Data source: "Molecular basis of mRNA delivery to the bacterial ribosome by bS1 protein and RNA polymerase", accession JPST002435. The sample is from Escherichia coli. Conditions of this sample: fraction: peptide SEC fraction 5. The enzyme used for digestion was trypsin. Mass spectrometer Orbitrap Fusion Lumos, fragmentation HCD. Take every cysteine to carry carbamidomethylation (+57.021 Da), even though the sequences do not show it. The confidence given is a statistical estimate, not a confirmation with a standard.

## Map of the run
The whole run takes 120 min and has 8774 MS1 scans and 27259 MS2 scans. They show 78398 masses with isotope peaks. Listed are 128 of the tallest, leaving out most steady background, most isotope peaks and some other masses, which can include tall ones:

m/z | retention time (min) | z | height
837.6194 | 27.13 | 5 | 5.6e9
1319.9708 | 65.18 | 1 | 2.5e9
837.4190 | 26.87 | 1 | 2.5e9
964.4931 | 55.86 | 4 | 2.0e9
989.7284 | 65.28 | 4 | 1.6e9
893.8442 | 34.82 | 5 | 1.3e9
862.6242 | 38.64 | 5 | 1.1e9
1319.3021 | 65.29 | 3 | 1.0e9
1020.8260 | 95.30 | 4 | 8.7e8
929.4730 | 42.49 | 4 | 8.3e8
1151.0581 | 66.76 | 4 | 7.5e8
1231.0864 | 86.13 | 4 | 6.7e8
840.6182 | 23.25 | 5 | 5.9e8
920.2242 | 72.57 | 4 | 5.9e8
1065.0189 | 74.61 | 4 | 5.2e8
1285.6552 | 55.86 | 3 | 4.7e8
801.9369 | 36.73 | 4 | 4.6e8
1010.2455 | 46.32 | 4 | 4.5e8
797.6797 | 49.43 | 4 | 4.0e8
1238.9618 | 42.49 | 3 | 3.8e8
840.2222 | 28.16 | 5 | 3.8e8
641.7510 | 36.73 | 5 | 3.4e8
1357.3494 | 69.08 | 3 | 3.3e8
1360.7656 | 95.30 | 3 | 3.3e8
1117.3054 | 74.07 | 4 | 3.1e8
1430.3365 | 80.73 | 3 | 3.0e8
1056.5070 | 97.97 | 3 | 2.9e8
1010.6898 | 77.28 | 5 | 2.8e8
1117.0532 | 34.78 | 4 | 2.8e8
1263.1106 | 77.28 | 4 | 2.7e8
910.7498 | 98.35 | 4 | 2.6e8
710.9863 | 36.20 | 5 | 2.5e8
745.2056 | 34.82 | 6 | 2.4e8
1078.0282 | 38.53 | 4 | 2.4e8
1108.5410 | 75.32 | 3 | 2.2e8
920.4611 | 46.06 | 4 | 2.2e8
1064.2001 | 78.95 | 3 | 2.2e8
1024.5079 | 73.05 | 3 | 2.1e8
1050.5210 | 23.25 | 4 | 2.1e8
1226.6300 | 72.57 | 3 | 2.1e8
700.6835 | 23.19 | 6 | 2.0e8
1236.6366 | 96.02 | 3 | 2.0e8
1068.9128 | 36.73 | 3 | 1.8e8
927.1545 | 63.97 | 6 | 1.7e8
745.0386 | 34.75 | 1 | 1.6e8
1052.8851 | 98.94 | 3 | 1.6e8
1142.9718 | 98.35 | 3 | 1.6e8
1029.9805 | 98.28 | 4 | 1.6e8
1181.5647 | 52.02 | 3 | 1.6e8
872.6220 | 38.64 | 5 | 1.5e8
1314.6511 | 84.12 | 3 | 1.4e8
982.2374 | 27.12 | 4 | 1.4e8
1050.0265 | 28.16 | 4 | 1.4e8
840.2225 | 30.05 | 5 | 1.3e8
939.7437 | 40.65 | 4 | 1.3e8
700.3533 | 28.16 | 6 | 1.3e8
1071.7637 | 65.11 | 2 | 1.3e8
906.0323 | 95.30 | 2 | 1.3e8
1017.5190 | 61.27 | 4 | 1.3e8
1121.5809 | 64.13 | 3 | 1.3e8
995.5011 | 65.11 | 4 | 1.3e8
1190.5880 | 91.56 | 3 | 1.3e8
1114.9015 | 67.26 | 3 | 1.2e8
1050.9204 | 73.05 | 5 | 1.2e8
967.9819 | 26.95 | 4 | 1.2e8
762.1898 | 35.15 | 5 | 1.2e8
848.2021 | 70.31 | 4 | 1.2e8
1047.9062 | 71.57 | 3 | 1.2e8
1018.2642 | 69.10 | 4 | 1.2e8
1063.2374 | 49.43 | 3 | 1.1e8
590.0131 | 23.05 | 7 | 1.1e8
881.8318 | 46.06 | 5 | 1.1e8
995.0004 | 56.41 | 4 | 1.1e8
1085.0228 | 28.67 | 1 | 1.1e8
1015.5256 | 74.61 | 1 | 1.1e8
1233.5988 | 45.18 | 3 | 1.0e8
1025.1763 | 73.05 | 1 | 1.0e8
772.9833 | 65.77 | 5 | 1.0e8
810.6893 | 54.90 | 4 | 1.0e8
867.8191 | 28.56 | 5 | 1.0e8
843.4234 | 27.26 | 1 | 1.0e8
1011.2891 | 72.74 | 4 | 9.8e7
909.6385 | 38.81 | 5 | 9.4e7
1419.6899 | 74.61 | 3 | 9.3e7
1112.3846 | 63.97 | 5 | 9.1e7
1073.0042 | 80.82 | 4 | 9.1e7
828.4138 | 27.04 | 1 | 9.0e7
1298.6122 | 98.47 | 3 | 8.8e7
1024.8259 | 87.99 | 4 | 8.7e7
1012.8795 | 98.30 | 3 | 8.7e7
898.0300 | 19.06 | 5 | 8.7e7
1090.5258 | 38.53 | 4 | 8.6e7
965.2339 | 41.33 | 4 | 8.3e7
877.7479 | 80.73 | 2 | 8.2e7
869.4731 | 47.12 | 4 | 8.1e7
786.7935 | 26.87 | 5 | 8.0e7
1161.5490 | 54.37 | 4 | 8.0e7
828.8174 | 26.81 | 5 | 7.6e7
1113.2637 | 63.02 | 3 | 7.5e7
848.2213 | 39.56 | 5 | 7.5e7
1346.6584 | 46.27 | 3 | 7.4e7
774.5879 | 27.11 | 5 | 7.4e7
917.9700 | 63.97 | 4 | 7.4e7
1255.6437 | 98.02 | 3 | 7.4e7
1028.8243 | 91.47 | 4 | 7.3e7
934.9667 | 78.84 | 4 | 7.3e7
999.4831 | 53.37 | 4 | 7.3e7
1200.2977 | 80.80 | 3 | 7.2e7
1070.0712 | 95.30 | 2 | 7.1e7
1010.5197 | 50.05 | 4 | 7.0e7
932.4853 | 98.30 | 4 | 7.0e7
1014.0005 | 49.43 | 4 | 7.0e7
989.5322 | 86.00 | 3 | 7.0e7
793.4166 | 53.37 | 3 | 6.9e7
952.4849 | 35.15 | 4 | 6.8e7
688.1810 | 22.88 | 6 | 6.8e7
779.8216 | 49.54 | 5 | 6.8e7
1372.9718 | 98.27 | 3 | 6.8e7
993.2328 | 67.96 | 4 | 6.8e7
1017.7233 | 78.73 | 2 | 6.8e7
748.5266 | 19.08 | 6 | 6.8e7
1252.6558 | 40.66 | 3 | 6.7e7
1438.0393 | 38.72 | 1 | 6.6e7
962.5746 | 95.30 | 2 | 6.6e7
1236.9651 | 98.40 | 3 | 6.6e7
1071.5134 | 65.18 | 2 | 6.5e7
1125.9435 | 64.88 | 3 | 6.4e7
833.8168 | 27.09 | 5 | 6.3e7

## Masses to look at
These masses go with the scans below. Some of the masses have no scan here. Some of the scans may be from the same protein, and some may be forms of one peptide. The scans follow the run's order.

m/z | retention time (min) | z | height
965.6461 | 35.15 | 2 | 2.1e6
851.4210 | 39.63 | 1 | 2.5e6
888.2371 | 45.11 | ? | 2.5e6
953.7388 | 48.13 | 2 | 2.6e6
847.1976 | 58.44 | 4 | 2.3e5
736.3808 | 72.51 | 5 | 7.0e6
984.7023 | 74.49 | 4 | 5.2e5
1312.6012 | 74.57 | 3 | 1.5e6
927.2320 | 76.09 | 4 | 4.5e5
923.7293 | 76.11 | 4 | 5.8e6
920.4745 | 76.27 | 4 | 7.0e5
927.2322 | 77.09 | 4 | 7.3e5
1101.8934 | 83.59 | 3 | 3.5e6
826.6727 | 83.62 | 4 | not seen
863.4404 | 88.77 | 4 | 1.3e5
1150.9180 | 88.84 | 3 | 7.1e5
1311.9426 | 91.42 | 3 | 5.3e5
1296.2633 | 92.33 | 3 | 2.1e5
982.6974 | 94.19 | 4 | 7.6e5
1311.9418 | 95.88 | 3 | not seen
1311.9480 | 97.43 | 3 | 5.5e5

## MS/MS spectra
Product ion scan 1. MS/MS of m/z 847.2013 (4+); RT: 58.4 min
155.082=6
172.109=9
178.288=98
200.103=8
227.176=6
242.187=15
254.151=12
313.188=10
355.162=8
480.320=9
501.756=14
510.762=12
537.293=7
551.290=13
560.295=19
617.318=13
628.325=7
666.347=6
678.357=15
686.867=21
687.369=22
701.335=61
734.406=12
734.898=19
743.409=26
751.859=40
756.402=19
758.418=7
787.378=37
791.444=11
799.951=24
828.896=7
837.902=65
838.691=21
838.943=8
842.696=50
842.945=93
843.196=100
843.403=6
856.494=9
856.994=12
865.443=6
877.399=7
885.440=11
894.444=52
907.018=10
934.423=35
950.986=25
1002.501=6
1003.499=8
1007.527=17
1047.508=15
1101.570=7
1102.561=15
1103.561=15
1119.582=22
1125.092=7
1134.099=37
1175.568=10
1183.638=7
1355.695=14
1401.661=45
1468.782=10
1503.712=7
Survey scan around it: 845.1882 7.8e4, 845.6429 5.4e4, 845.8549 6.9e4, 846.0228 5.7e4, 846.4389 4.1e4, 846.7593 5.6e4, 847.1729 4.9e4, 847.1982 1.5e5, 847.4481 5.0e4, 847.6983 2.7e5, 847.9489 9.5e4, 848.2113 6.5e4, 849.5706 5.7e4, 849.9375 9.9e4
Fragment ions: y5 = 617.318; y7 +ME = 877.399; y8 +G = 934.423; y9 +L = 1047.508; y10 +Q = 1175.568; y12 +PE = 1401.661; y12^2+ = 701.335; y13^2+ +T = 751.859; y14^2+ +A = 787.378; y15^2+ +T = 837.902; y16^2+ +L = 894.444; y17^2+ +L = 950.986; y18^2+ +L = 1007.527; y21^2+ +PGV = 1134.099; y21^3+ = 756.402; y22^2+ +V = 1183.638; b2 +QA = 200.103; b3 +I = 313.188; b9^2+ = 510.762; b10 +V = 1119.582; b10^2+ = 560.295; b13^2+ +PGV = 686.867; b14^2+ +L = 743.409; b15^2+ +L = 799.951; b16^2+ +L = 856.494; b17^2+ +T = 907.018; y15-H2O^2+ = 828.896; y16-H2O^2+ = 885.440; y21-H2O^2+ = 1125.092; b6-NH3 = 666.347; b8-H2O = 865.443; b9-H2O = 1002.501; b9-H2O^2+ = 501.756; b10-H2O = 1101.570; b10-NH3 = 1102.561; b10-H2O^2+ = 551.290; b12-H2O^2+ = 628.325; b13-NH3 = 1355.695; b13-NH3^2+ = 678.357; b14-NH3 = 1468.782; b14-H2O^2+ = 734.406; b14-NH3^2+ = 734.898; b15-NH3^2+ = 791.444; a2 = 172.109; p-H2O^4+ = 842.696; p-NH3^4+ = 842.945; internal PG = 155.082; internal LL = 227.176; internal VPG = 254.151; internal PEQ = 355.162; internal PGVLL = 480.320; b13^2+ M+1 = 687.369; p-NH3^4+ M+1 = 843.196; b16^2+ M+1 = 856.994; b10-NH3 M+1 = 1103.561
Suggested sequence: QAIEQLAEHVPGVLLLTATPEQLGMESHFAR, 99%
Protein: RNA polymerase-associated protein RapA (rapA, P60241)

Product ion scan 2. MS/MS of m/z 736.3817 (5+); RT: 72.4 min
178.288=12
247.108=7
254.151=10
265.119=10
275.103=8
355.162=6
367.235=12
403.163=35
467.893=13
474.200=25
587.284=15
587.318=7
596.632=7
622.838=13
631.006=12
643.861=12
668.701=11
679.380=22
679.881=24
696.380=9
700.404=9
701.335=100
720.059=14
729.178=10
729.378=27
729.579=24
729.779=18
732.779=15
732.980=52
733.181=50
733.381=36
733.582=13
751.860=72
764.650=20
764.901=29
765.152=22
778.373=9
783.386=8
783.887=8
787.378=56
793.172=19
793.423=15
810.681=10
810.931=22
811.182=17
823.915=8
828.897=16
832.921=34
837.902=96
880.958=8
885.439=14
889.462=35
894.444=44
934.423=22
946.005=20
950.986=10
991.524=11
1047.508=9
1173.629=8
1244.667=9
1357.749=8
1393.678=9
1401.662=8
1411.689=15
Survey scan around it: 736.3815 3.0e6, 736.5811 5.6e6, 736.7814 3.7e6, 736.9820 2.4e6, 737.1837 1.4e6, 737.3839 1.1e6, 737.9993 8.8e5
Against scan 1, this peptide measures about 292.10 Da heavier. Shared peaks include scan 1's y9, y12, y12^2+, y13^2+, y14^2+, y15^2+, y16^2+ and y17^2+. Shifted by that mass, divided by the ion's charge: scan 1's b10 to 1411.689 (b12 here), b13^2+ to 832.921 (b15^2+ here), b14^2+ to 889.462 (b16^2+ here), b15^2+ to 946.005 (b17^2+ here).
Fragment ions: y8 = 934.423; y9 +L = 1047.508; y12 +PEQ = 1401.662; y12^2+ = 701.335; y12^3+ = 467.893; y13^2+ +T = 751.860; y14^2+ +A = 787.378; y15^2+ +T = 837.902; y16^2+ +L = 894.444; y16^3+ = 596.632; y17^2+ +L = 950.986; b12 = 1411.689; b14^2+ +PG = 783.386; b15^2+ +V = 832.921; b16^2+ +L = 889.462; b17^2+ +L = 946.005; y14-H2O^2+ = 778.373; y15-H2O^2+ = 828.897; y16-H2O^2+ = 885.439; b2-H2O = 275.103; b3-H2O = 403.163; b4-H2O = 474.200; b5-H2O = 587.284; b12-H2O = 1393.678; b15-H2O^2+ = 823.915; a2 = 265.119; p-H2O^5+ = 732.779; p-NH3^5+ = 732.980; internal VPG = 254.151; internal PEQ = 355.162; internal PGVL = 367.235; p-NH3^5+ M+1 = 733.181; p-NH3^5+ M+2 = 733.381; p-NH3^5+ M+3 = 733.582; b14^2+ M+1 = 783.887
Suggested sequence: EYQAIEQLAEHVPGVLLLTATPEQLGMESHFAR, 90%
Protein: RNA polymerase-associated protein RapA (rapA, P60241)

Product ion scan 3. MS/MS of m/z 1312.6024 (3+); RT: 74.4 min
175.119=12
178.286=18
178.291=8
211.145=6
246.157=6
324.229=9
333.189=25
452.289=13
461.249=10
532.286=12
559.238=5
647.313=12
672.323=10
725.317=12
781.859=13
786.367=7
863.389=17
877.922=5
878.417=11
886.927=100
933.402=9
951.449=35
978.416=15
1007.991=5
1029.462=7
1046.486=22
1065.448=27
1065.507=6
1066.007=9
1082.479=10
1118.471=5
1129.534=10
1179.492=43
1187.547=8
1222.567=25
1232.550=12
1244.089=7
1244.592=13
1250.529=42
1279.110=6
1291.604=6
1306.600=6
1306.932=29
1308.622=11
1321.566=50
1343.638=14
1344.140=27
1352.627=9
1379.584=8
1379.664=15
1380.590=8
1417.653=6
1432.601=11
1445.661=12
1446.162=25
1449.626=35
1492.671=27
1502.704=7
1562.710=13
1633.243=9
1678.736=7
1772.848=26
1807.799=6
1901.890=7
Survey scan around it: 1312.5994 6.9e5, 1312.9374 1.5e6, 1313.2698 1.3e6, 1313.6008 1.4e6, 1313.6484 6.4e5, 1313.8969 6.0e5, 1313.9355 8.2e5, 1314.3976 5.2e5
Fragment ions: y1 +R = 175.119; y2 +A = 246.157; y3 +S = 333.189; y4 +Q = 461.249; y5 +A = 532.286; y6 +D = 647.313; y8 +SE = 863.389; y9 +D = 978.416; y10 +S = 1065.448; y11 +N = 1179.492; y12 +A = 1250.529; y13 +A = 1321.566; y14 +Q = 1449.626; y14^2+ = 725.317; y15 +L = 1562.710; y15^2+ = 781.859; y17 +PL = 1772.848; y17^2+ = 886.927; y18 +E = 1901.890; y18^2+ = 951.449; y19^2+ +I = 1007.991; y20^2+ +D = 1065.507; y21^2+ +Q = 1129.534; y23^2+ +GE = 1222.567; y24^2+ +I = 1279.110; y25^2+ +M[Oxidation] = 1352.627; y27^2+ +GE = 1445.661; b5 = 559.238; b6 +L = 672.323; b7 +N = 786.367; b8 +M[Oxidation] = 933.402; b9 +L = 1046.486; b11 +GE = 1232.550; b12 +M[Oxidation] = 1379.584; b13 +I = 1492.671; b15 +GE = 1678.736; y14-NH3 = 1432.601; y17-H2O^2+ = 877.922; y17-NH3^2+ = 878.417; b9-NH3 = 1029.462; p-H2O^3+ = 1306.600; p-NH3^3+ = 1306.932; internal PL = 211.145; internal PLL = 324.229; internal PLLQ = 452.289; y20^2+ M+1 = 1066.007; b12 M+1 = 1380.590; y27^2+ M+1 = 1446.162
Suggested sequence: LSNDELNM[Oxidation]LGEM[Oxidation]IGEQDIEPLLQAANSDSEDAQSAR, 99%
Protein: RNA polymerase-associated protein RapA (rapA, P60241)

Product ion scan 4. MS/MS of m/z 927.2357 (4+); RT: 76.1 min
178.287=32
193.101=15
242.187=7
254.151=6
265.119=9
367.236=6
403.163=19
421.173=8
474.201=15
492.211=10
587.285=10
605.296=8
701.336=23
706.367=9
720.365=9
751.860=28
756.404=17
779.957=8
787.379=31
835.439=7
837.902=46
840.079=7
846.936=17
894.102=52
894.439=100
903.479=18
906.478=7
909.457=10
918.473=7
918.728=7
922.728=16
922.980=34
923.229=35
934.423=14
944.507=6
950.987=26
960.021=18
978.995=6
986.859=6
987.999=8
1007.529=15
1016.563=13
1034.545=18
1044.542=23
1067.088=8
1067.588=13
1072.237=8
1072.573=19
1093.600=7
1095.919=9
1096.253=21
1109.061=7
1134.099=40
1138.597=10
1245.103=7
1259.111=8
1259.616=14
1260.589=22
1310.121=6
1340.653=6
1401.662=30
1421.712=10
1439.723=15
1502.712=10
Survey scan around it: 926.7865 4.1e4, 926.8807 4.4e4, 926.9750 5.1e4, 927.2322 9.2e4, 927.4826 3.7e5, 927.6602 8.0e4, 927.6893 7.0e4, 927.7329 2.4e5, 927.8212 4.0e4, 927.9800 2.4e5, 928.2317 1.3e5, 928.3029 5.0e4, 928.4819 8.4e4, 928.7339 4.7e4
Compared with scan 2, the neutral mass is about 28.04 Da heavier. Shared peaks include scan 2's y8, y12, y12^2+, y13^2+, y14^2+, y15^2+, y16^2+ and y17^2+. Shifted by that mass, divided by the ion's charge: scan 2's b12 to 1439.723, b15^2+ to 846.936, b16^2+ to 903.479, b17^2+ to 960.021.
Fragment ions: y8 = 934.423; y12 = 1401.662; y12^2+ = 701.336; y13 +T = 1502.712; y13^2+ = 751.860; y14^2+ +A = 787.379; y15^2+ +T = 837.902; y16^2+ +L = 894.439; y17^2+ +L = 950.987; y18^2+ +L = 1007.529; y21^2+ +PGV = 1134.099; y21^3+ = 756.404; y25^3+ = 906.478; y27^3+ +QL = 986.859; y28^3+ +E[Methyl] = 1034.545; y29^3+ +I = 1072.237; y30^3+ +A = 1095.919; y31^3+ +Q = 1138.597; b3 +EYQ = 421.173; b4 +A = 492.211; b5 +I = 605.296; b11 = 1340.653; b12 +V = 1439.723; b12^2+ = 720.365; b15^2+ +PGV = 846.936; b16^2+ +L = 903.479; b17^2+ +L = 960.021; b18^2+ +L = 1016.563; b19^2+ +T = 1067.088; b3-H2O = 403.163; b4-H2O = 474.201; b5-H2O = 587.285; b12-H2O = 1421.712; b20-H2O^2+ = 1093.600; a2 = 265.119; p-H2O^4+ = 922.728; p-NH3^4+ = 922.980; internal VPG = 254.151; internal PGVL = 367.236; p-NH3^4+ M+1 = 923.229; b19^2+ M+1 = 1067.588; y29^3+ M+1 = 1072.573; y30^3+ M+1 = 1096.253
Suggested sequence: EYQAIE[Methyl]QLAE[Methyl]HVPGVLLLTATPEQLGMESHFAR, 80%
Protein: RNA polymerase-associated protein RapA (rapA, P60241), if the peptide is right

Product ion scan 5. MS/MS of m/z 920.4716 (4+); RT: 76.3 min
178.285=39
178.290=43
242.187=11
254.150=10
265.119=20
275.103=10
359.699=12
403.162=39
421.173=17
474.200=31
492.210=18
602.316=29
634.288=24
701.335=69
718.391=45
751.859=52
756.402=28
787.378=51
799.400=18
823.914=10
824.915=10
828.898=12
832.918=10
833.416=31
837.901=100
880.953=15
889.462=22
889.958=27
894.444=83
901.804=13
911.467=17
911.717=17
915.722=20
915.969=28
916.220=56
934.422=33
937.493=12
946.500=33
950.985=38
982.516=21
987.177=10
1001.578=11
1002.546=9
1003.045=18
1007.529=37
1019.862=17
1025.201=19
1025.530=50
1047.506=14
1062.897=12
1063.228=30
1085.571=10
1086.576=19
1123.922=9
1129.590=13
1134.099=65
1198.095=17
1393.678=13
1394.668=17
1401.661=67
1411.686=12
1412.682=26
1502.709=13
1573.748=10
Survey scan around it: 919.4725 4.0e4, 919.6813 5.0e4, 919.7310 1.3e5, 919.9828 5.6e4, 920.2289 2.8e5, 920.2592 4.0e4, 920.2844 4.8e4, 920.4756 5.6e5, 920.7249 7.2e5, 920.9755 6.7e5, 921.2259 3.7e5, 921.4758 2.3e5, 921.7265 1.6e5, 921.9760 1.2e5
Fragment ions: y8 = 934.422; y12 = 1401.661; y12^2+ = 701.335; y13 +T = 1502.709; y13^2+ = 751.859; y14 +A = 1573.748; y14^2+ = 787.378; y15^2+ +T = 837.901; y16^2+ +L = 894.444; y17^2+ +L = 950.985; y18^2+ +L = 1007.529; y20^2+ +GV = 1085.571; y21^2+ +P = 1134.099; y21^3+ = 756.402; y25^3+ = 901.804; y27^3+ +Q[Deamidated]L = 982.516; y28^3+ +E = 1025.530; y29^3+ +I = 1063.228; y31^3+ +QA = 1129.590; b3 +EYQ = 421.173; b4 +A = 492.210; b9 = 1047.506; b12 +EHV = 1412.682; b15^2+ +PGV = 833.416; b16^2+ +L = 889.958; b17^2+ +L = 946.500; b18^2+ +L = 1003.045; y15-H2O^2+ = 828.898; b2-H2O = 275.103; b3-H2O = 403.162; b4-H2O = 474.200; b12-H2O = 1394.668; b16-H2O^2+ = 880.953; b17-H2O^2+ = 937.493; a2 = 265.119; p-H2O^4+ = 915.969; p-NH3^4+ = 916.220; internal VPG = 254.150
Suggested sequence: EYQAIEQ[Deamidated]LAEHVPGVLLLTATPEQLGMESHFAR, 50% or EYQAIEQLAEHVPGVLLLTATPEQLGMESHFAR picked at isotope +1, 45%
Deamidation and a 13C precursor both add about 1 Da.
Protein: RNA polymerase-associated protein RapA (rapA, P60241)

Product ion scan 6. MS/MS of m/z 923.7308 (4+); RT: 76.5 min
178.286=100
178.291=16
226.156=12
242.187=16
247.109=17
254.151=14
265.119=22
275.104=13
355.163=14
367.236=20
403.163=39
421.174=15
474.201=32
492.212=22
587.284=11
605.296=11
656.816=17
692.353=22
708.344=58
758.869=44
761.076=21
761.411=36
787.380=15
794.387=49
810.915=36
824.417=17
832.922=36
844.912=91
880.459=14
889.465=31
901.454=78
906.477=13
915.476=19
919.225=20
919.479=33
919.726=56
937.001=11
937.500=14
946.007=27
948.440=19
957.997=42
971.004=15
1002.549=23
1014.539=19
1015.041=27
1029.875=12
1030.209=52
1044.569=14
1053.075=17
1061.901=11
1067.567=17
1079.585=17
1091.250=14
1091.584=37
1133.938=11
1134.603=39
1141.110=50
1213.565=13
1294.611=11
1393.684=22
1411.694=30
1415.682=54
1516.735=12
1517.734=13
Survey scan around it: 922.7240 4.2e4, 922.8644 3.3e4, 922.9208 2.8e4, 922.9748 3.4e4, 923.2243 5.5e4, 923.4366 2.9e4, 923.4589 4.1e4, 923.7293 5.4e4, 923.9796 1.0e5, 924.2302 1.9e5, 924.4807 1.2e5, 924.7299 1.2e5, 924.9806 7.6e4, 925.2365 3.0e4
Fragment ions: y8 = 948.440; y12 = 1415.682; y12^2+ = 708.344; y13 +T = 1516.735; y13^2+ = 758.869; y14^2+ +A = 794.387; y15^2+ +T = 844.912; y16^2+ +L = 901.454; y17^2+ +L = 957.997; y18^2+ +L = 1014.539; y21^2+ +PGV = 1141.110; y21^3+ = 761.076; y25^3+ = 906.477; y28^3+ +EQL = 1029.875; y29^3+ +I = 1067.567; y30^3+ +A = 1091.250; y31^3+ +Q = 1133.938; b3 +EYQ = 421.174; b4 +A = 492.212; b5 +I = 605.296; b11^2+ = 656.816; b12 +V = 1411.694; b15^2+ +PGV = 832.922; b16^2+ +L = 889.465; b17^2+ +L = 946.007; b18^2+ +L = 1002.549; b19^2+ +T = 1053.075; b2-H2O = 275.104; b3-H2O = 403.163; b4-H2O = 474.201; b5-H2O = 587.284; b11-H2O = 1294.611; b12-H2O = 1393.684; b16-H2O^2+ = 880.459; b17-H2O^2+ = 937.001; b17-NH3^2+ = 937.500; b19-NH3^2+ = 1044.569; b20-H2O^2+ = 1079.585; a2 = 265.119; p-H2O^4+ = 919.225; p-NH3^4+ = 919.479; internal VPG = 254.151; internal PEQ = 355.163; internal PGVL = 367.236; y21^3+ M+1 = 761.411; p-NH3^4+ M+1 = 919.726; y18^2+ M+1 = 1015.041; y30^3+ M+1 = 1091.584; y13 M+1 = 1517.734
Suggested sequence: EYQAIEQLAEHVPGVLLLTATPEQLGME[Methyl]SHFAR, 30%
Protein: RNA polymerase-associated protein RapA (rapA, P60241), if the peptide is right

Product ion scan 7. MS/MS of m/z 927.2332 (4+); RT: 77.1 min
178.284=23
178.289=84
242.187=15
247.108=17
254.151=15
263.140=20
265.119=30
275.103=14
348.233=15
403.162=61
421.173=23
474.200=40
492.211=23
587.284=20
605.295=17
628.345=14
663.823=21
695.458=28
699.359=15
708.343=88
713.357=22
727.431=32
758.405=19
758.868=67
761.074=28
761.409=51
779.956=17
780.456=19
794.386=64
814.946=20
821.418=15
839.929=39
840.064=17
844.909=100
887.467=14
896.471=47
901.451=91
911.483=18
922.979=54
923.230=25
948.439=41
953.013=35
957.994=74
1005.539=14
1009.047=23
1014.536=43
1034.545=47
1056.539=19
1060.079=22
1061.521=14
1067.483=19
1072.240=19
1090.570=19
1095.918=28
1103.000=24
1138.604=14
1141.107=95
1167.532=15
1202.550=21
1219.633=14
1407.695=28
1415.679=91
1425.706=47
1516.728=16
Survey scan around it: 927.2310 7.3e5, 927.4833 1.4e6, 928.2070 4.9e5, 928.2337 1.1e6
Fragment ions: y8 = 948.439; y9 +L = 1061.521; y12 +PEQ = 1415.679; y12^2+ = 708.343; y13 +T = 1516.728; y13^2+ = 758.868; y14^2+ +A = 794.386; y15^2+ +T = 844.909; y16^2+ +L = 901.451; y17^2+ +L = 957.994; y18^2+ +L = 1014.536; y21^2+ +PGV = 1141.107; y21^3+ = 761.074; y28^3+ = 1034.545; y29^3+ +I = 1072.240; y30^3+ +A = 1095.918; y31^3+ +Q = 1138.604; b3 +EYQ = 421.173; b4 +A = 492.211; b5 +I = 605.295; b11^2+ = 663.823; b12 +V = 1425.706; b12^2+ = 713.357; b15^2+ +PGV = 839.929; b16^2+ +L = 896.471; b17^2+ +L = 953.013; b19^2+ +LT = 1060.079; y18-H2O^2+ = 1005.539; b2-H2O = 275.103; b3-H2O = 403.162; b4-H2O = 474.200; b5-H2O = 587.284; b12-H2O = 1407.695; b16-H2O^2+ = 887.467; a2 = 265.119; p-NH3^4+ = 922.979; internal VPG = 254.151; y21^3+ M+1 = 761.409; p-NH3^4+ M+1 = 923.230
Suggested sequence: EYQAIE[Methyl]QLAEHVPGVLLLTATPEQLGME[Methyl]SHFAR, 40% or EYQAIEQLAE[Methyl]HVPGVLLLTATPEQLGME[Methyl]SHFAR, 40%
These differ only in where the modification sits.
Protein: RNA polymerase-associated protein RapA (rapA, P60241), if the peptide is right

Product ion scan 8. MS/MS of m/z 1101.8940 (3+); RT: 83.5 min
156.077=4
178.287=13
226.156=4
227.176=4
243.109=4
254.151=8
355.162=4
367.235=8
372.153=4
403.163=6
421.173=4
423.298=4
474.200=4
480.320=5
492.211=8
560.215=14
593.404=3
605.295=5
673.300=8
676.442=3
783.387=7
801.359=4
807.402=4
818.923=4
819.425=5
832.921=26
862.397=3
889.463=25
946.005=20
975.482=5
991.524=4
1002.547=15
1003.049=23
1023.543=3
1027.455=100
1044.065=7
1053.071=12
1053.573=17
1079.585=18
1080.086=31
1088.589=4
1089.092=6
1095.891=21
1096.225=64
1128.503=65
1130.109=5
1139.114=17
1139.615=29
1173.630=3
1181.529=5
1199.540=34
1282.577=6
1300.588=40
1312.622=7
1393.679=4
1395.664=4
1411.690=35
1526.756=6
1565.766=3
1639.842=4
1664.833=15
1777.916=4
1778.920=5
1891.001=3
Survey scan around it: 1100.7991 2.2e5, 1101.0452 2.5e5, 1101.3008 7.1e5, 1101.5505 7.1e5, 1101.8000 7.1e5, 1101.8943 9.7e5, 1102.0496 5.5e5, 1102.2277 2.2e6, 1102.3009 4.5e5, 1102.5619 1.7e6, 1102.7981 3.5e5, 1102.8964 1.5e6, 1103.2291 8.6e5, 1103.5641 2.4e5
Relative to scan 2, the neutral mass is about 374.21 Da lighter. Recurring here: that scan's b12, b14^2+, b15^2+, b16^2+ and b17^2+. Moved by the same mass: that scan's y8 to 560.215 (y5 here), y9 to 673.300 (y6 here), y12 to 1027.455 (y9 here).
Fragment ions: y1 +H = 156.077; y2 +S = 243.109; y3 +E = 372.153; y5 +GM = 560.215; y6 +L = 673.300; y7 +Q = 801.359; y9 +PE = 1027.455; y10 +T = 1128.503; y11 +A = 1199.540; y12 +T = 1300.588; y14 +LL = 1526.756; y15 +L = 1639.842; b3 +EYQ = 421.173; b4 +A = 492.211; b5 +I = 605.295; b7 +EQ = 862.397; b8 +L = 975.482; b11 +AEH = 1312.622; b12 +V = 1411.690; b14 +PG = 1565.766; b14^2+ = 783.387; b15 +V = 1664.833; b15^2+ = 832.921; b16 +L = 1777.916; b16^2+ = 889.463; b17 +L = 1891.001; b17^2+ = 946.005; b18^2+ +L = 1002.547; b19^2+ +T = 1053.071; b20^2+ +A = 1088.589; b21^2+ +T = 1139.114; y11-H2O = 1181.529; y12-H2O = 1282.577; y13-H2O = 1395.664; y17-NH3 = 1778.920; b3-H2O = 403.163; b4-H2O = 474.200; b12-H2O = 1393.679; b19-H2O^2+ = 1044.065; b20-H2O^2+ = 1079.585; b20-NH3^2+ = 1080.086; b21-H2O^2+ = 1130.109; p-H2O^3+ = 1095.891; p-NH3^3+ = 1096.225; internal LL = 227.176; internal VPG = 254.151; internal PEQ = 355.162; internal PGVL = 367.235; internal PGVLL = 480.320; internal PGVLLL = 593.404; b18^2+ M+1 = 1003.049; b19^2+ M+1 = 1053.573; b20^2+ M+1 = 1089.092; b21^2+ M+1 = 1139.615
Suggested sequence: EYQAIEQLAEHVPGVLLLTATPEQLGMESH, 99%
Protein: RNA polymerase-associated protein RapA (rapA, P60241)

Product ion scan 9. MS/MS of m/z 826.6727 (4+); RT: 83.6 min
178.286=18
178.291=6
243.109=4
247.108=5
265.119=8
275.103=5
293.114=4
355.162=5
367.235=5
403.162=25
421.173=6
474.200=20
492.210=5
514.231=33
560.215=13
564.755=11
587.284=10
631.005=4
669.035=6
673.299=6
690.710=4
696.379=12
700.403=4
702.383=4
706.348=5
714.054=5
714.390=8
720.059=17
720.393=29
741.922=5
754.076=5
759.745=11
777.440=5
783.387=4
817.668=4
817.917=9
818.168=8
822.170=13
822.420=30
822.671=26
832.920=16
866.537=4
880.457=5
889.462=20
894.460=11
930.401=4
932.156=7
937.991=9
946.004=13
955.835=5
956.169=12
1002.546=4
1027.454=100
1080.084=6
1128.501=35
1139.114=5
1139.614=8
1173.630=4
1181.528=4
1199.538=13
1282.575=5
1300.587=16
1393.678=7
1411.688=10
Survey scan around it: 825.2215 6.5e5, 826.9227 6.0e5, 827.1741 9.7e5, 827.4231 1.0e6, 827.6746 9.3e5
Same neutral mass as scan 8, at another charge and at about the same time. Recurring here: that scan's b21^2+, y2, y5, y6, y9, y10, y11 and y12.
Fragment ions: y2 +SH = 243.109; y5 +GME = 560.215; y6 +L = 673.299; y8 +EQ = 930.401; y9 +P = 1027.454; y9^2+ = 514.231; y10 +T = 1128.501; y10^2+ = 564.755; y11 +A = 1199.538; y12 +T = 1300.587; b2 +EY = 293.114; b3 +Q = 421.173; b4 +A = 492.210; b12 = 1411.688; b12^2+ = 706.348; b14^2+ +PG = 783.387; b15^2+ +V = 832.920; b16^2+ +L = 889.462; b17^2+ +L = 946.004; b18^2+ +L = 1002.546; b21^2+ +TAT = 1139.114; y11-H2O = 1181.528; y12-H2O = 1282.575; y18-H2O^2+ = 937.991; b2-H2O = 275.103; b3-H2O = 403.162; b4-H2O = 474.200; b5-H2O = 587.284; b12-H2O = 1393.678; b16-H2O^2+ = 880.457; b20-NH3^2+ = 1080.084; a2 = 265.119; p-H2O^4+ = 822.170; p-NH3^4+ = 822.420; internal PEQ = 355.162; internal PGVL = 367.235; p-NH3^4+ M+1 = 822.671; b21^2+ M+1 = 1139.614
Suggested sequence: EYQAIEQLAEHVPGVLLLTATPEQLGMESH, 99%
Protein: RNA polymerase-associated protein RapA (rapA, P60241)

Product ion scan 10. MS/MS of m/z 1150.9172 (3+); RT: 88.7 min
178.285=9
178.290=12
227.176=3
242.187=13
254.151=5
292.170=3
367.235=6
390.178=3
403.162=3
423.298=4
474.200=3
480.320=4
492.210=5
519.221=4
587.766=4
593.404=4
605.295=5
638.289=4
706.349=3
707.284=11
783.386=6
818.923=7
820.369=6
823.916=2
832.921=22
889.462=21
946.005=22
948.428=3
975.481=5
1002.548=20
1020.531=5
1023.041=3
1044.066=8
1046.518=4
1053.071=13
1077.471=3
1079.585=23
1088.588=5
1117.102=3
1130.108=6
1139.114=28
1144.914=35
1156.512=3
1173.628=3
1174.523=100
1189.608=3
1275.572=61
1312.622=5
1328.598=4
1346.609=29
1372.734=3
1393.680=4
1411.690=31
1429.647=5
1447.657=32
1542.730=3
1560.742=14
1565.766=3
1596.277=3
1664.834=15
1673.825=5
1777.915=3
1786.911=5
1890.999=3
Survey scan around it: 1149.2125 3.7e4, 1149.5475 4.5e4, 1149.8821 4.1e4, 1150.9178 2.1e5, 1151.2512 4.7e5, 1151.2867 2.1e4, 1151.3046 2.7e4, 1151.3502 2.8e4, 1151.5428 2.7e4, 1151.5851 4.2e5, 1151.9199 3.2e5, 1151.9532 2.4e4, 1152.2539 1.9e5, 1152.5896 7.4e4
Relative to scan 9, the neutral mass is about 147.07 Da heavier. Recurring here: that scan's b12, b12^2+, b14^2+, b15^2+, b16^2+, b17^2+, b18^2+ and b21^2+. Shifted by that mass: scan 9's y2 to 390.178 (y3 here), y5 to 707.284 (y6 here), y6 to 820.369 (y7 here), y8 to 1077.471 (y9 here), y9 to 1174.523 (y10 here).
Fragment ions: y3 +SHF = 390.178; y4 +E = 519.221; y6 +GM = 707.284; y7 +L = 820.369; y8 +Q = 948.428; y9 +E = 1077.471; y10 +P = 1174.523; y10^2+ = 587.766; y11 +T = 1275.572; y11^2+ = 638.289; y12 +A = 1346.609; y13 +T = 1447.657; y14 +L = 1560.742; y15 +L = 1673.825; y16 +L = 1786.911; y19^2+ +PGV = 1020.531; b4 = 492.210; b5 +I = 605.295; b8 +EQL = 975.481; b9 +A = 1046.518; b11 +EH = 1312.622; b12 +V = 1411.690; b12^2+ = 706.349; b14 +PG = 1565.766; b14^2+ = 783.386; b15 +V = 1664.834; b15^2+ = 832.921; b16 +L = 1777.915; b16^2+ = 889.462; b17 +L = 1890.999; b17^2+ = 946.005; b18^2+ +L = 1002.548; b19^2+ +T = 1053.071; b20^2+ +A = 1088.588; b21^2+ +T = 1139.114; b25^2+ = 1372.734; y10-H2O = 1156.512; y12-H2O = 1328.598; y13-H2O = 1429.647; y14-H2O = 1542.730; b3-H2O = 403.162; b4-H2O = 474.200; b12-H2O = 1393.680; b15-H2O^2+ = 823.916; b19-H2O^2+ = 1044.066; b20-H2O^2+ = 1079.585; b21-H2O^2+ = 1130.108; p-H2O^3+ = 1144.914; internal LL = 227.176; internal VPG = 254.151; internal PGVL = 367.235; internal PGVLL = 480.320; internal PGVLLL = 593.404
Suggested sequence: EYQAIEQLAEHVPGVLLLTATPEQLGMESHF, 99%
Protein: RNA polymerase-associated protein RapA (rapA, P60241)

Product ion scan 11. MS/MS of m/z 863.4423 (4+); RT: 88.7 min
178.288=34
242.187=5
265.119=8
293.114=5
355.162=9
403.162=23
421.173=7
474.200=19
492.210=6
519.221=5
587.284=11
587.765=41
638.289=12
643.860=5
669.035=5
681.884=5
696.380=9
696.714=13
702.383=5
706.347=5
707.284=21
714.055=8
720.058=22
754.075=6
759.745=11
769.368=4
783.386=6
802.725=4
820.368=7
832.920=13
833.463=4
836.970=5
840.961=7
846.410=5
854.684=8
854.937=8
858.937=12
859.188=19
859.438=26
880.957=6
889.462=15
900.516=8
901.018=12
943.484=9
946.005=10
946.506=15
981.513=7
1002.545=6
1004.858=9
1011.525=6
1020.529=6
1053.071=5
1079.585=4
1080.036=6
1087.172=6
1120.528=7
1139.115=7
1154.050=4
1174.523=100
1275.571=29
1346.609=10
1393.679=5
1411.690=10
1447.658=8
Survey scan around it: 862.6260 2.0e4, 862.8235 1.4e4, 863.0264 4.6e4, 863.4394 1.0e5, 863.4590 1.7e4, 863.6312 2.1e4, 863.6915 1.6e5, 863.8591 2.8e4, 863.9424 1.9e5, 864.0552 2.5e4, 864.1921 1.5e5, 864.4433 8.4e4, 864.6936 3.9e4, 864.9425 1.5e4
Same neutral mass as scan 10, in a different charge state and at about the same time. The peaks in common include that scan's y7, y10, y10^2+, y11, y11^2+, y12, y13 and y19^2+.
Fragment ions: y4 = 519.221; y6 +GM = 707.284; y7 +L = 820.368; y10 +PEQ = 1174.523; y10^2+ = 587.765; y11 +T = 1275.571; y11^2+ = 638.289; y12 +A = 1346.609; y13 +T = 1447.658; y19^2+ = 1020.529; b2 +EY = 293.114; b3 +Q = 421.173; b4 +A = 492.210; b12 = 1411.690; b12^2+ = 706.347; b14^2+ +PG = 783.386; b15^2+ +V = 832.920; b16^2+ +L = 889.462; b17^2+ +L = 946.005; b18^2+ +L = 1002.545; b19^2+ +T = 1053.071; b21^2+ +AT = 1139.115; y19-H2O^2+ = 1011.525; b3-H2O = 403.162; b4-H2O = 474.200; b5-H2O = 587.284; b12-H2O = 1393.679; b16-NH3^2+ = 880.957; b20-H2O^2+ = 1079.585; a2 = 265.119; p-H2O^4+ = 858.937; p-NH3^4+ = 859.188; internal PEQ = 355.162; p-NH3^4+ M+1 = 859.438; b17^2+ M+1 = 946.506
Suggested sequence: EYQAIEQLAEHVPGVLLLTATPEQLGMESHF, 99%
Protein: RNA polymerase-associated protein RapA (rapA, P60241)

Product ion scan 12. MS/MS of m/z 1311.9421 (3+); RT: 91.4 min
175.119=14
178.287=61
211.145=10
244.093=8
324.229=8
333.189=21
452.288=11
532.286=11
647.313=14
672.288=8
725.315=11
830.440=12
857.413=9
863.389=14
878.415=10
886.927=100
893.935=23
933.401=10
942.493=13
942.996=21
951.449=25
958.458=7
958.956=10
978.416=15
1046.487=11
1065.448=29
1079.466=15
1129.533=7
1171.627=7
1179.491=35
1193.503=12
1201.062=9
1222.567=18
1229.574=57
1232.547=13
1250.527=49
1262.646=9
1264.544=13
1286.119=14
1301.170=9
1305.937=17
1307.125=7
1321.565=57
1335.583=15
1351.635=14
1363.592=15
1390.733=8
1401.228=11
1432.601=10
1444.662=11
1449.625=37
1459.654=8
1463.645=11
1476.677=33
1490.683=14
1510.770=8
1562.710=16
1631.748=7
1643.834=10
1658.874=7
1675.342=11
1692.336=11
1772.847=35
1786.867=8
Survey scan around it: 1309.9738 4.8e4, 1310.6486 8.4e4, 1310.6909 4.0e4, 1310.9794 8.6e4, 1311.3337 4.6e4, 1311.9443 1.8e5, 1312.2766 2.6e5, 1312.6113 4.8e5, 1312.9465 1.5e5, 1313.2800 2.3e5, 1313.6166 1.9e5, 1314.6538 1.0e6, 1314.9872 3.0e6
Relative to scan 3, this peptide measures about 1.98 Da lighter. The peaks in common include that scan's y13, y14, y14^2+, y15, y17, y17^2+, y18^2+ and y21^2+. Shifted by that mass, divided by the ion's charge: scan 3's y25^2+ to 1351.635, y27^2+ to 1444.662.
Fragment ions: y1 +R = 175.119; y3 +SA = 333.189; y5 +AQ = 532.286; y6 +D = 647.313; y8 +SE = 863.389; y9 +D = 978.416; y10 +S = 1065.448; y11 +N = 1179.491; y12 +A = 1250.527; y13 +A = 1321.565; y14 +Q = 1449.625; y14^2+ = 725.315; y15 +L = 1562.710; y17 +PL = 1772.847; y17^2+ = 886.927; y18^2+ +E = 951.449; y21^2+ +QDI = 1129.533; y22^2+ +E[Methyl] = 1201.062; y23^2+ +G = 1229.574; y24^2+ +I = 1286.119; y25^2+ +M = 1351.635; y27^2+ +GE = 1444.662; y30^2+ +NM[Oxidation]L = 1631.748; b8 = 933.401; b9 +L = 1046.487; b11 +GE = 1232.547; b12 +M = 1363.592; b13 +I = 1476.677; y14-NH3 = 1432.601; y17-NH3^2+ = 878.415; b13-NH3 = 1459.654; p-H2O^3+ = 1305.937; internal PL = 211.145; internal QD = 244.093; internal PLL = 324.229; internal PLLQ = 452.288
Suggested sequence: LSNDELNM[Oxidation]LGEMIGE[Methyl]QDIEPLLQAANSDSEDAQSAR, 70% or LSNDELNM[Oxidation]LGEMIGEQDIE[Methyl]PLLQAANSDSEDAQSAR, 15% or LSNDELNM[Oxidation]LGEMIGEQD[Methyl]IEPLLQAANSDSEDAQSAR, 5%
These differ only in where the modification sits.
Protein: RNA polymerase-associated protein RapA (rapA, P60241)

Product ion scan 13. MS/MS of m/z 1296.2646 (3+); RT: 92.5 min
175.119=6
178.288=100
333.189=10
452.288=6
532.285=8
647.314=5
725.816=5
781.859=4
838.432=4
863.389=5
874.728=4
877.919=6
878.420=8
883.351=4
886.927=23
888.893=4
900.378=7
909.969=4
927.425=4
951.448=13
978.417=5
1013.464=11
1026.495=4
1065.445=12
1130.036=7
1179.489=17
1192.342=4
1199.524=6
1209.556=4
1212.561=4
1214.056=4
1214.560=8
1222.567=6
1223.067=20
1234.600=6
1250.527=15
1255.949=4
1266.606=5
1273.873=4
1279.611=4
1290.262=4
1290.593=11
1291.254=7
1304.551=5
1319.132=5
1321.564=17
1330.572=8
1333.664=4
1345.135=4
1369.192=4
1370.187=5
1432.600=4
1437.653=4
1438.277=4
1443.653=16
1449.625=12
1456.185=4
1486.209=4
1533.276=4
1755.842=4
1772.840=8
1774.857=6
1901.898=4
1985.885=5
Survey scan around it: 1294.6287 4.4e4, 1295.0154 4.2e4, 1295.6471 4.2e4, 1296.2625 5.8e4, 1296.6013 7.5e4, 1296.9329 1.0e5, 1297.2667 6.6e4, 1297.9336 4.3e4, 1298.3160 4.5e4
Fragment ions: y1 +R = 175.119; y3 +SA = 333.189; y5 +AQ = 532.285; y6 +D = 647.314; y8 +SE = 863.389; y9 +D = 978.417; y10 +S = 1065.445; y11 +N = 1179.489; y12 +A = 1250.527; y13 +A = 1321.564; y14 +Q = 1449.625; y15^2+ +L = 781.859; y17 +PL = 1772.840; y17^2+ = 886.927; y18 +E = 1901.898; y18^2+ = 951.448; y23^2+ = 1222.567; y27^2+ = 1437.653; b8 = 900.378; b9 +L = 1013.464; b11 +GE = 1199.524; b12 +M = 1330.572; b13 +I = 1443.653; b18 = 1985.885; y14-NH3 = 1432.600; y17-H2O^2+ = 877.919; y17-NH3^2+ = 878.420; y23-NH3^2+ = 1214.056; b8-NH3 = 883.351; p-H2O^3+ = 1290.262; p-NH3^3+ = 1290.593; internal PLLQ = 452.288; y23-NH3^2+ M+1 = 1214.560
Suggested sequence: LSNDELN[Ammonia-loss]MLGEMIGEQDIEPLLQAANSDSEDAQSAR, 35% or LSN[Ammonia-loss]DELNMLGEMIGEQDIEPLLQAANSDSEDAQSAR, 35%
These differ only in where the modification sits.
Protein: RNA polymerase-associated protein RapA (rapA, P60241), if the peptide is right

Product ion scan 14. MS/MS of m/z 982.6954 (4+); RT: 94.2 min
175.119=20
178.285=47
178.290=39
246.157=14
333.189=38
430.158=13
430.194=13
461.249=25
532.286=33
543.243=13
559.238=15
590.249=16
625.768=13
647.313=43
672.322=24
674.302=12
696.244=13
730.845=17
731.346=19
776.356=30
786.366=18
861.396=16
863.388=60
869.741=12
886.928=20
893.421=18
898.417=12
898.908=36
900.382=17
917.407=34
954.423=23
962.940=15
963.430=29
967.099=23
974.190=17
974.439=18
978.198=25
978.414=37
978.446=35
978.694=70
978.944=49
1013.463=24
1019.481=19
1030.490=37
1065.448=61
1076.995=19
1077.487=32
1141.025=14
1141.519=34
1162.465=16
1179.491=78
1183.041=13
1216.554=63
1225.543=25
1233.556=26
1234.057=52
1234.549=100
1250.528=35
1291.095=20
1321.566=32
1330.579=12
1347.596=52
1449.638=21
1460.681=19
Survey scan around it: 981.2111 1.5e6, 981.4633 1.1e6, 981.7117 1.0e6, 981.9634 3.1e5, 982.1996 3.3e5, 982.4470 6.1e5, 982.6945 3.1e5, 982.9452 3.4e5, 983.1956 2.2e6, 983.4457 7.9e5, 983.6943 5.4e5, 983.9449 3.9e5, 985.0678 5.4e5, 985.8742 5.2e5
Compared with scan 3, this peptide measures about 8.03 Da lighter. Recurring here: scan 3's y8, y9, y10, y11, y12, y13, y14 and y17^2+.
Fragment ions: y1 +R = 175.119; y2 +A = 246.157; y3 +S = 333.189; y4 +Q = 461.249; y5 +A = 532.286; y6 +D = 647.313; y7 +E = 776.356; y8 +S = 863.388; y9 +D = 978.414; y10 +S = 1065.448; y11 +N = 1179.491; y11^2+ = 590.249; y12 +A = 1250.528; y12^2+ = 625.768; y13 +A = 1321.566; y14 +Q = 1449.638; y17^2+ +PLL = 886.928; y18^2+ +E[Cation:Al] = 963.430; y20^2+ +DI = 1077.487; y21^2+ +Q = 1141.519; y23^2+ +GE = 1234.549; y24^2+ +I = 1291.095; b4 = 430.194; b5 +E = 559.238; b6 +L = 672.322; b7 +N = 786.366; b8 +M = 917.407; b9 +L = 1030.490; b11 +GE = 1216.554; b12 +M = 1347.596; b13 +I = 1460.681; y11-NH3 = 1162.465; y18-H2O^2+ = 954.423; y23-H2O^2+ = 1225.543; b8-NH3 = 900.382; b9-NH3 = 1013.463; b12-NH3 = 1330.579; p-H2O^4+ = 978.198; p-NH3^4+ = 978.446; internal GEQD = 430.158; p-NH3^4+ M+1 = 978.694; p-NH3^4+ M+2 = 978.944
Suggested sequence: LSNDELNMLGEMIGEQDIEPLLQAANSDSEDAQSAR plus an aluminium ion in place of three protons (+23.958 Da), site not determined, 90%
Protein: RNA polymerase-associated protein RapA (rapA, P60241)

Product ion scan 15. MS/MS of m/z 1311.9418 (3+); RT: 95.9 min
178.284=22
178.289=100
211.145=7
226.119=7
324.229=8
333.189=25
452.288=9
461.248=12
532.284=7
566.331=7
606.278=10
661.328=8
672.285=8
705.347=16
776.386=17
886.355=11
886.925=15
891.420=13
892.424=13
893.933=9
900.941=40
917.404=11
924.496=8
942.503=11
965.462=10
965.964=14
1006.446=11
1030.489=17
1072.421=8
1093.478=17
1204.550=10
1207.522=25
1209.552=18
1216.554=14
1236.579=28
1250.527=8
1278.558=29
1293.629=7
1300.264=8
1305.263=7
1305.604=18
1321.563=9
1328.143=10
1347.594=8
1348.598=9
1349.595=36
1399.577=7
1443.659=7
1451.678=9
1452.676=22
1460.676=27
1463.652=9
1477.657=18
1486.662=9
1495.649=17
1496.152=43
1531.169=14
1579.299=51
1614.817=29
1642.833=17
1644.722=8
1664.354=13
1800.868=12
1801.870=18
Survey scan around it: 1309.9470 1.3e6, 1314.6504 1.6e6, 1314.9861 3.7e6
Fragment ions: y3 +SAR = 333.189; y4 +Q = 461.248; y5 +A = 532.284; y12 = 1250.527; y13 +A = 1321.563; y17^2+ = 886.925; y27^2+ = 1452.676; b8 = 917.404; b9 +L = 1030.489; b11 +GE = 1216.554; y27-H2O^2+ = 1443.659; b15-H2O = 1644.722
Suggested sequence: LSNDELNMLGEM[Oxidation]IGEQDIE[Methyl]PLLQAANSDSEDAQSAR, 15% or LSNDELNMLGEM[Oxidation]IGE[Methyl]QDIEPLLQAANSDSEDAQSAR, 10% or LSNDELNMLGEM[Oxidation]IGEQD[Methyl]IEPLLQAANSDSEDAQSAR, 5%
These differ only in where the modification sits.
Protein: RNA polymerase-associated protein RapA (rapA, P60241), if the peptide is right

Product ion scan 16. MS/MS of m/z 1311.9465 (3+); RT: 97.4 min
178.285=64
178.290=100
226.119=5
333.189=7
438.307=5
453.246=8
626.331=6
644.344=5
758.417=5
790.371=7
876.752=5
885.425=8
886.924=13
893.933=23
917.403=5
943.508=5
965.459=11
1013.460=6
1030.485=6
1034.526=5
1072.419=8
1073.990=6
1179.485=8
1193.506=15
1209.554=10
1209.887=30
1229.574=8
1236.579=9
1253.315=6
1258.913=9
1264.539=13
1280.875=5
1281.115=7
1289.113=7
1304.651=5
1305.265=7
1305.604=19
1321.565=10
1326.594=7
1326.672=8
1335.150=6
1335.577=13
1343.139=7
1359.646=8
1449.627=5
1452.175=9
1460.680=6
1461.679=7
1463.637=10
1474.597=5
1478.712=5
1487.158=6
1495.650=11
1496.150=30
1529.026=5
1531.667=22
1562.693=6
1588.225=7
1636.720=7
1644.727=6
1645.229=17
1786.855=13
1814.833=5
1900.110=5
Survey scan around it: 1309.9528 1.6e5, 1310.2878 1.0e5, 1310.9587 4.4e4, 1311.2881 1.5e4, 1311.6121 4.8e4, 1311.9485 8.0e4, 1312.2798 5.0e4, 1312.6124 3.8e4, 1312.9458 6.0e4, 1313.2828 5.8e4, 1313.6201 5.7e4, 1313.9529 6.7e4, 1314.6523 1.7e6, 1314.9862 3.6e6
Fragment ions: y3 +SAR = 333.189; y7 = 790.371; y11 = 1193.506; y12 +A = 1264.539; y13 +A = 1335.577; y14 +Q = 1463.637; y17 +PLL = 1786.855; y17^2+ = 893.933; y23^2+ = 1229.574; b8 = 917.403; b9 +L = 1030.485; y17-NH3^2+ = 885.425; b9-NH3 = 1013.460; b15-H2O = 1644.727
Suggested sequence: LSNDELNMLGEM[Oxidation]IGEQDIEPLLQAANSDSE[Methyl]DAQSAR, 25% or LSNDELNMLGEM[Oxidation]IGEQDIEPLLQAANSDSED[Methyl]AQSAR, 10%
These differ only in where the modification sits.
Protein: RNA polymerase-associated protein RapA (rapA, P60241), if the peptide is right

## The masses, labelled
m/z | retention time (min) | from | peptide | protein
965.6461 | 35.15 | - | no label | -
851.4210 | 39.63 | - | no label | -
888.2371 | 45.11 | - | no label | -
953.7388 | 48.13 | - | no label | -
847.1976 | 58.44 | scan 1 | QAIEQLAEHVPGVLLLTATPEQLGMESHFAR | rapA
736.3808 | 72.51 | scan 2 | EYQAIEQLAEHVPGVLLLTATPEQLGMESHFAR | rapA
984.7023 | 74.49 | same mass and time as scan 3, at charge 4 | LSNDELNM[Oxidation]LGEM[Oxidation]IGEQDIEPLLQAANSDSEDAQSAR | rapA
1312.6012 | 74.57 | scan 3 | LSNDELNM[Oxidation]LGEM[Oxidation]IGEQDIEPLLQAANSDSEDAQSAR | rapA
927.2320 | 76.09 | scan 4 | EYQAIE[Methyl]QLAE[Methyl]HVPGVLLLTATPEQLGMESHFAR (uncertain) | rapA, if the peptide is right
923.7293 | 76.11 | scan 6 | EYQAIEQLAEHVPGVLLLTATPEQLGME[Methyl]SHFAR (only a guess) | rapA, if the peptide is right
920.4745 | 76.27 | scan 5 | EYQAIEQ[Deamidated]LAEHVPGVLLLTATPEQLGMESHFAR (uncertain) | rapA
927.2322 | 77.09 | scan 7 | EYQAIE[Methyl]QLAEHVPGVLLLTATPEQLGME[Methyl]SHFAR (only a guess) | rapA, if the peptide is right
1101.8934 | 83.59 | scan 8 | EYQAIEQLAEHVPGVLLLTATPEQLGMESH | rapA
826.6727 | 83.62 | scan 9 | EYQAIEQLAEHVPGVLLLTATPEQLGMESH | rapA
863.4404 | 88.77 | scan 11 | EYQAIEQLAEHVPGVLLLTATPEQLGMESHF | rapA
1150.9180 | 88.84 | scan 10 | EYQAIEQLAEHVPGVLLLTATPEQLGMESHF | rapA
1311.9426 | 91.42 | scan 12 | LSNDELNM[Oxidation]LGEMIGE[Methyl]QDIEPLLQAANSDSEDAQSAR (site uncertain) | rapA
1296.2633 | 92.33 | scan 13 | LSNDELN[Ammonia-loss]MLGEMIGEQDIEPLLQAANSDSEDAQSAR (only a guess) | rapA, if the peptide is right
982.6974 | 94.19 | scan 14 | LSNDELNMLGEMIGEQDIEPLLQAANSDSEDAQSAR plus an aluminium ion in place of three protons (+23.958 Da), site not determined | rapA
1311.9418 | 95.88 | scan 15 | LSNDELNMLGEM[Oxidation]IGEQDIE[Methyl]PLLQAANSDSEDAQSAR (only a guess) | rapA, if the peptide is right
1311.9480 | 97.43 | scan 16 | LSNDELNMLGEM[Oxidation]IGEQDIEPLLQAANSDSE[Methyl]DAQSAR (only a guess) | rapA, if the peptide is right

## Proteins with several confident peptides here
- Scans 1, 2, 3, 5, 8, 9, 10, 11, 12 and 14: 5 peptides of RNA polymerase-associated protein RapA (rapA, P60241). These scans cover residues 295-327 and 365-400 of its 968 residues. Scans 4, 6, 7, 13, 15 and 16 may belong here too.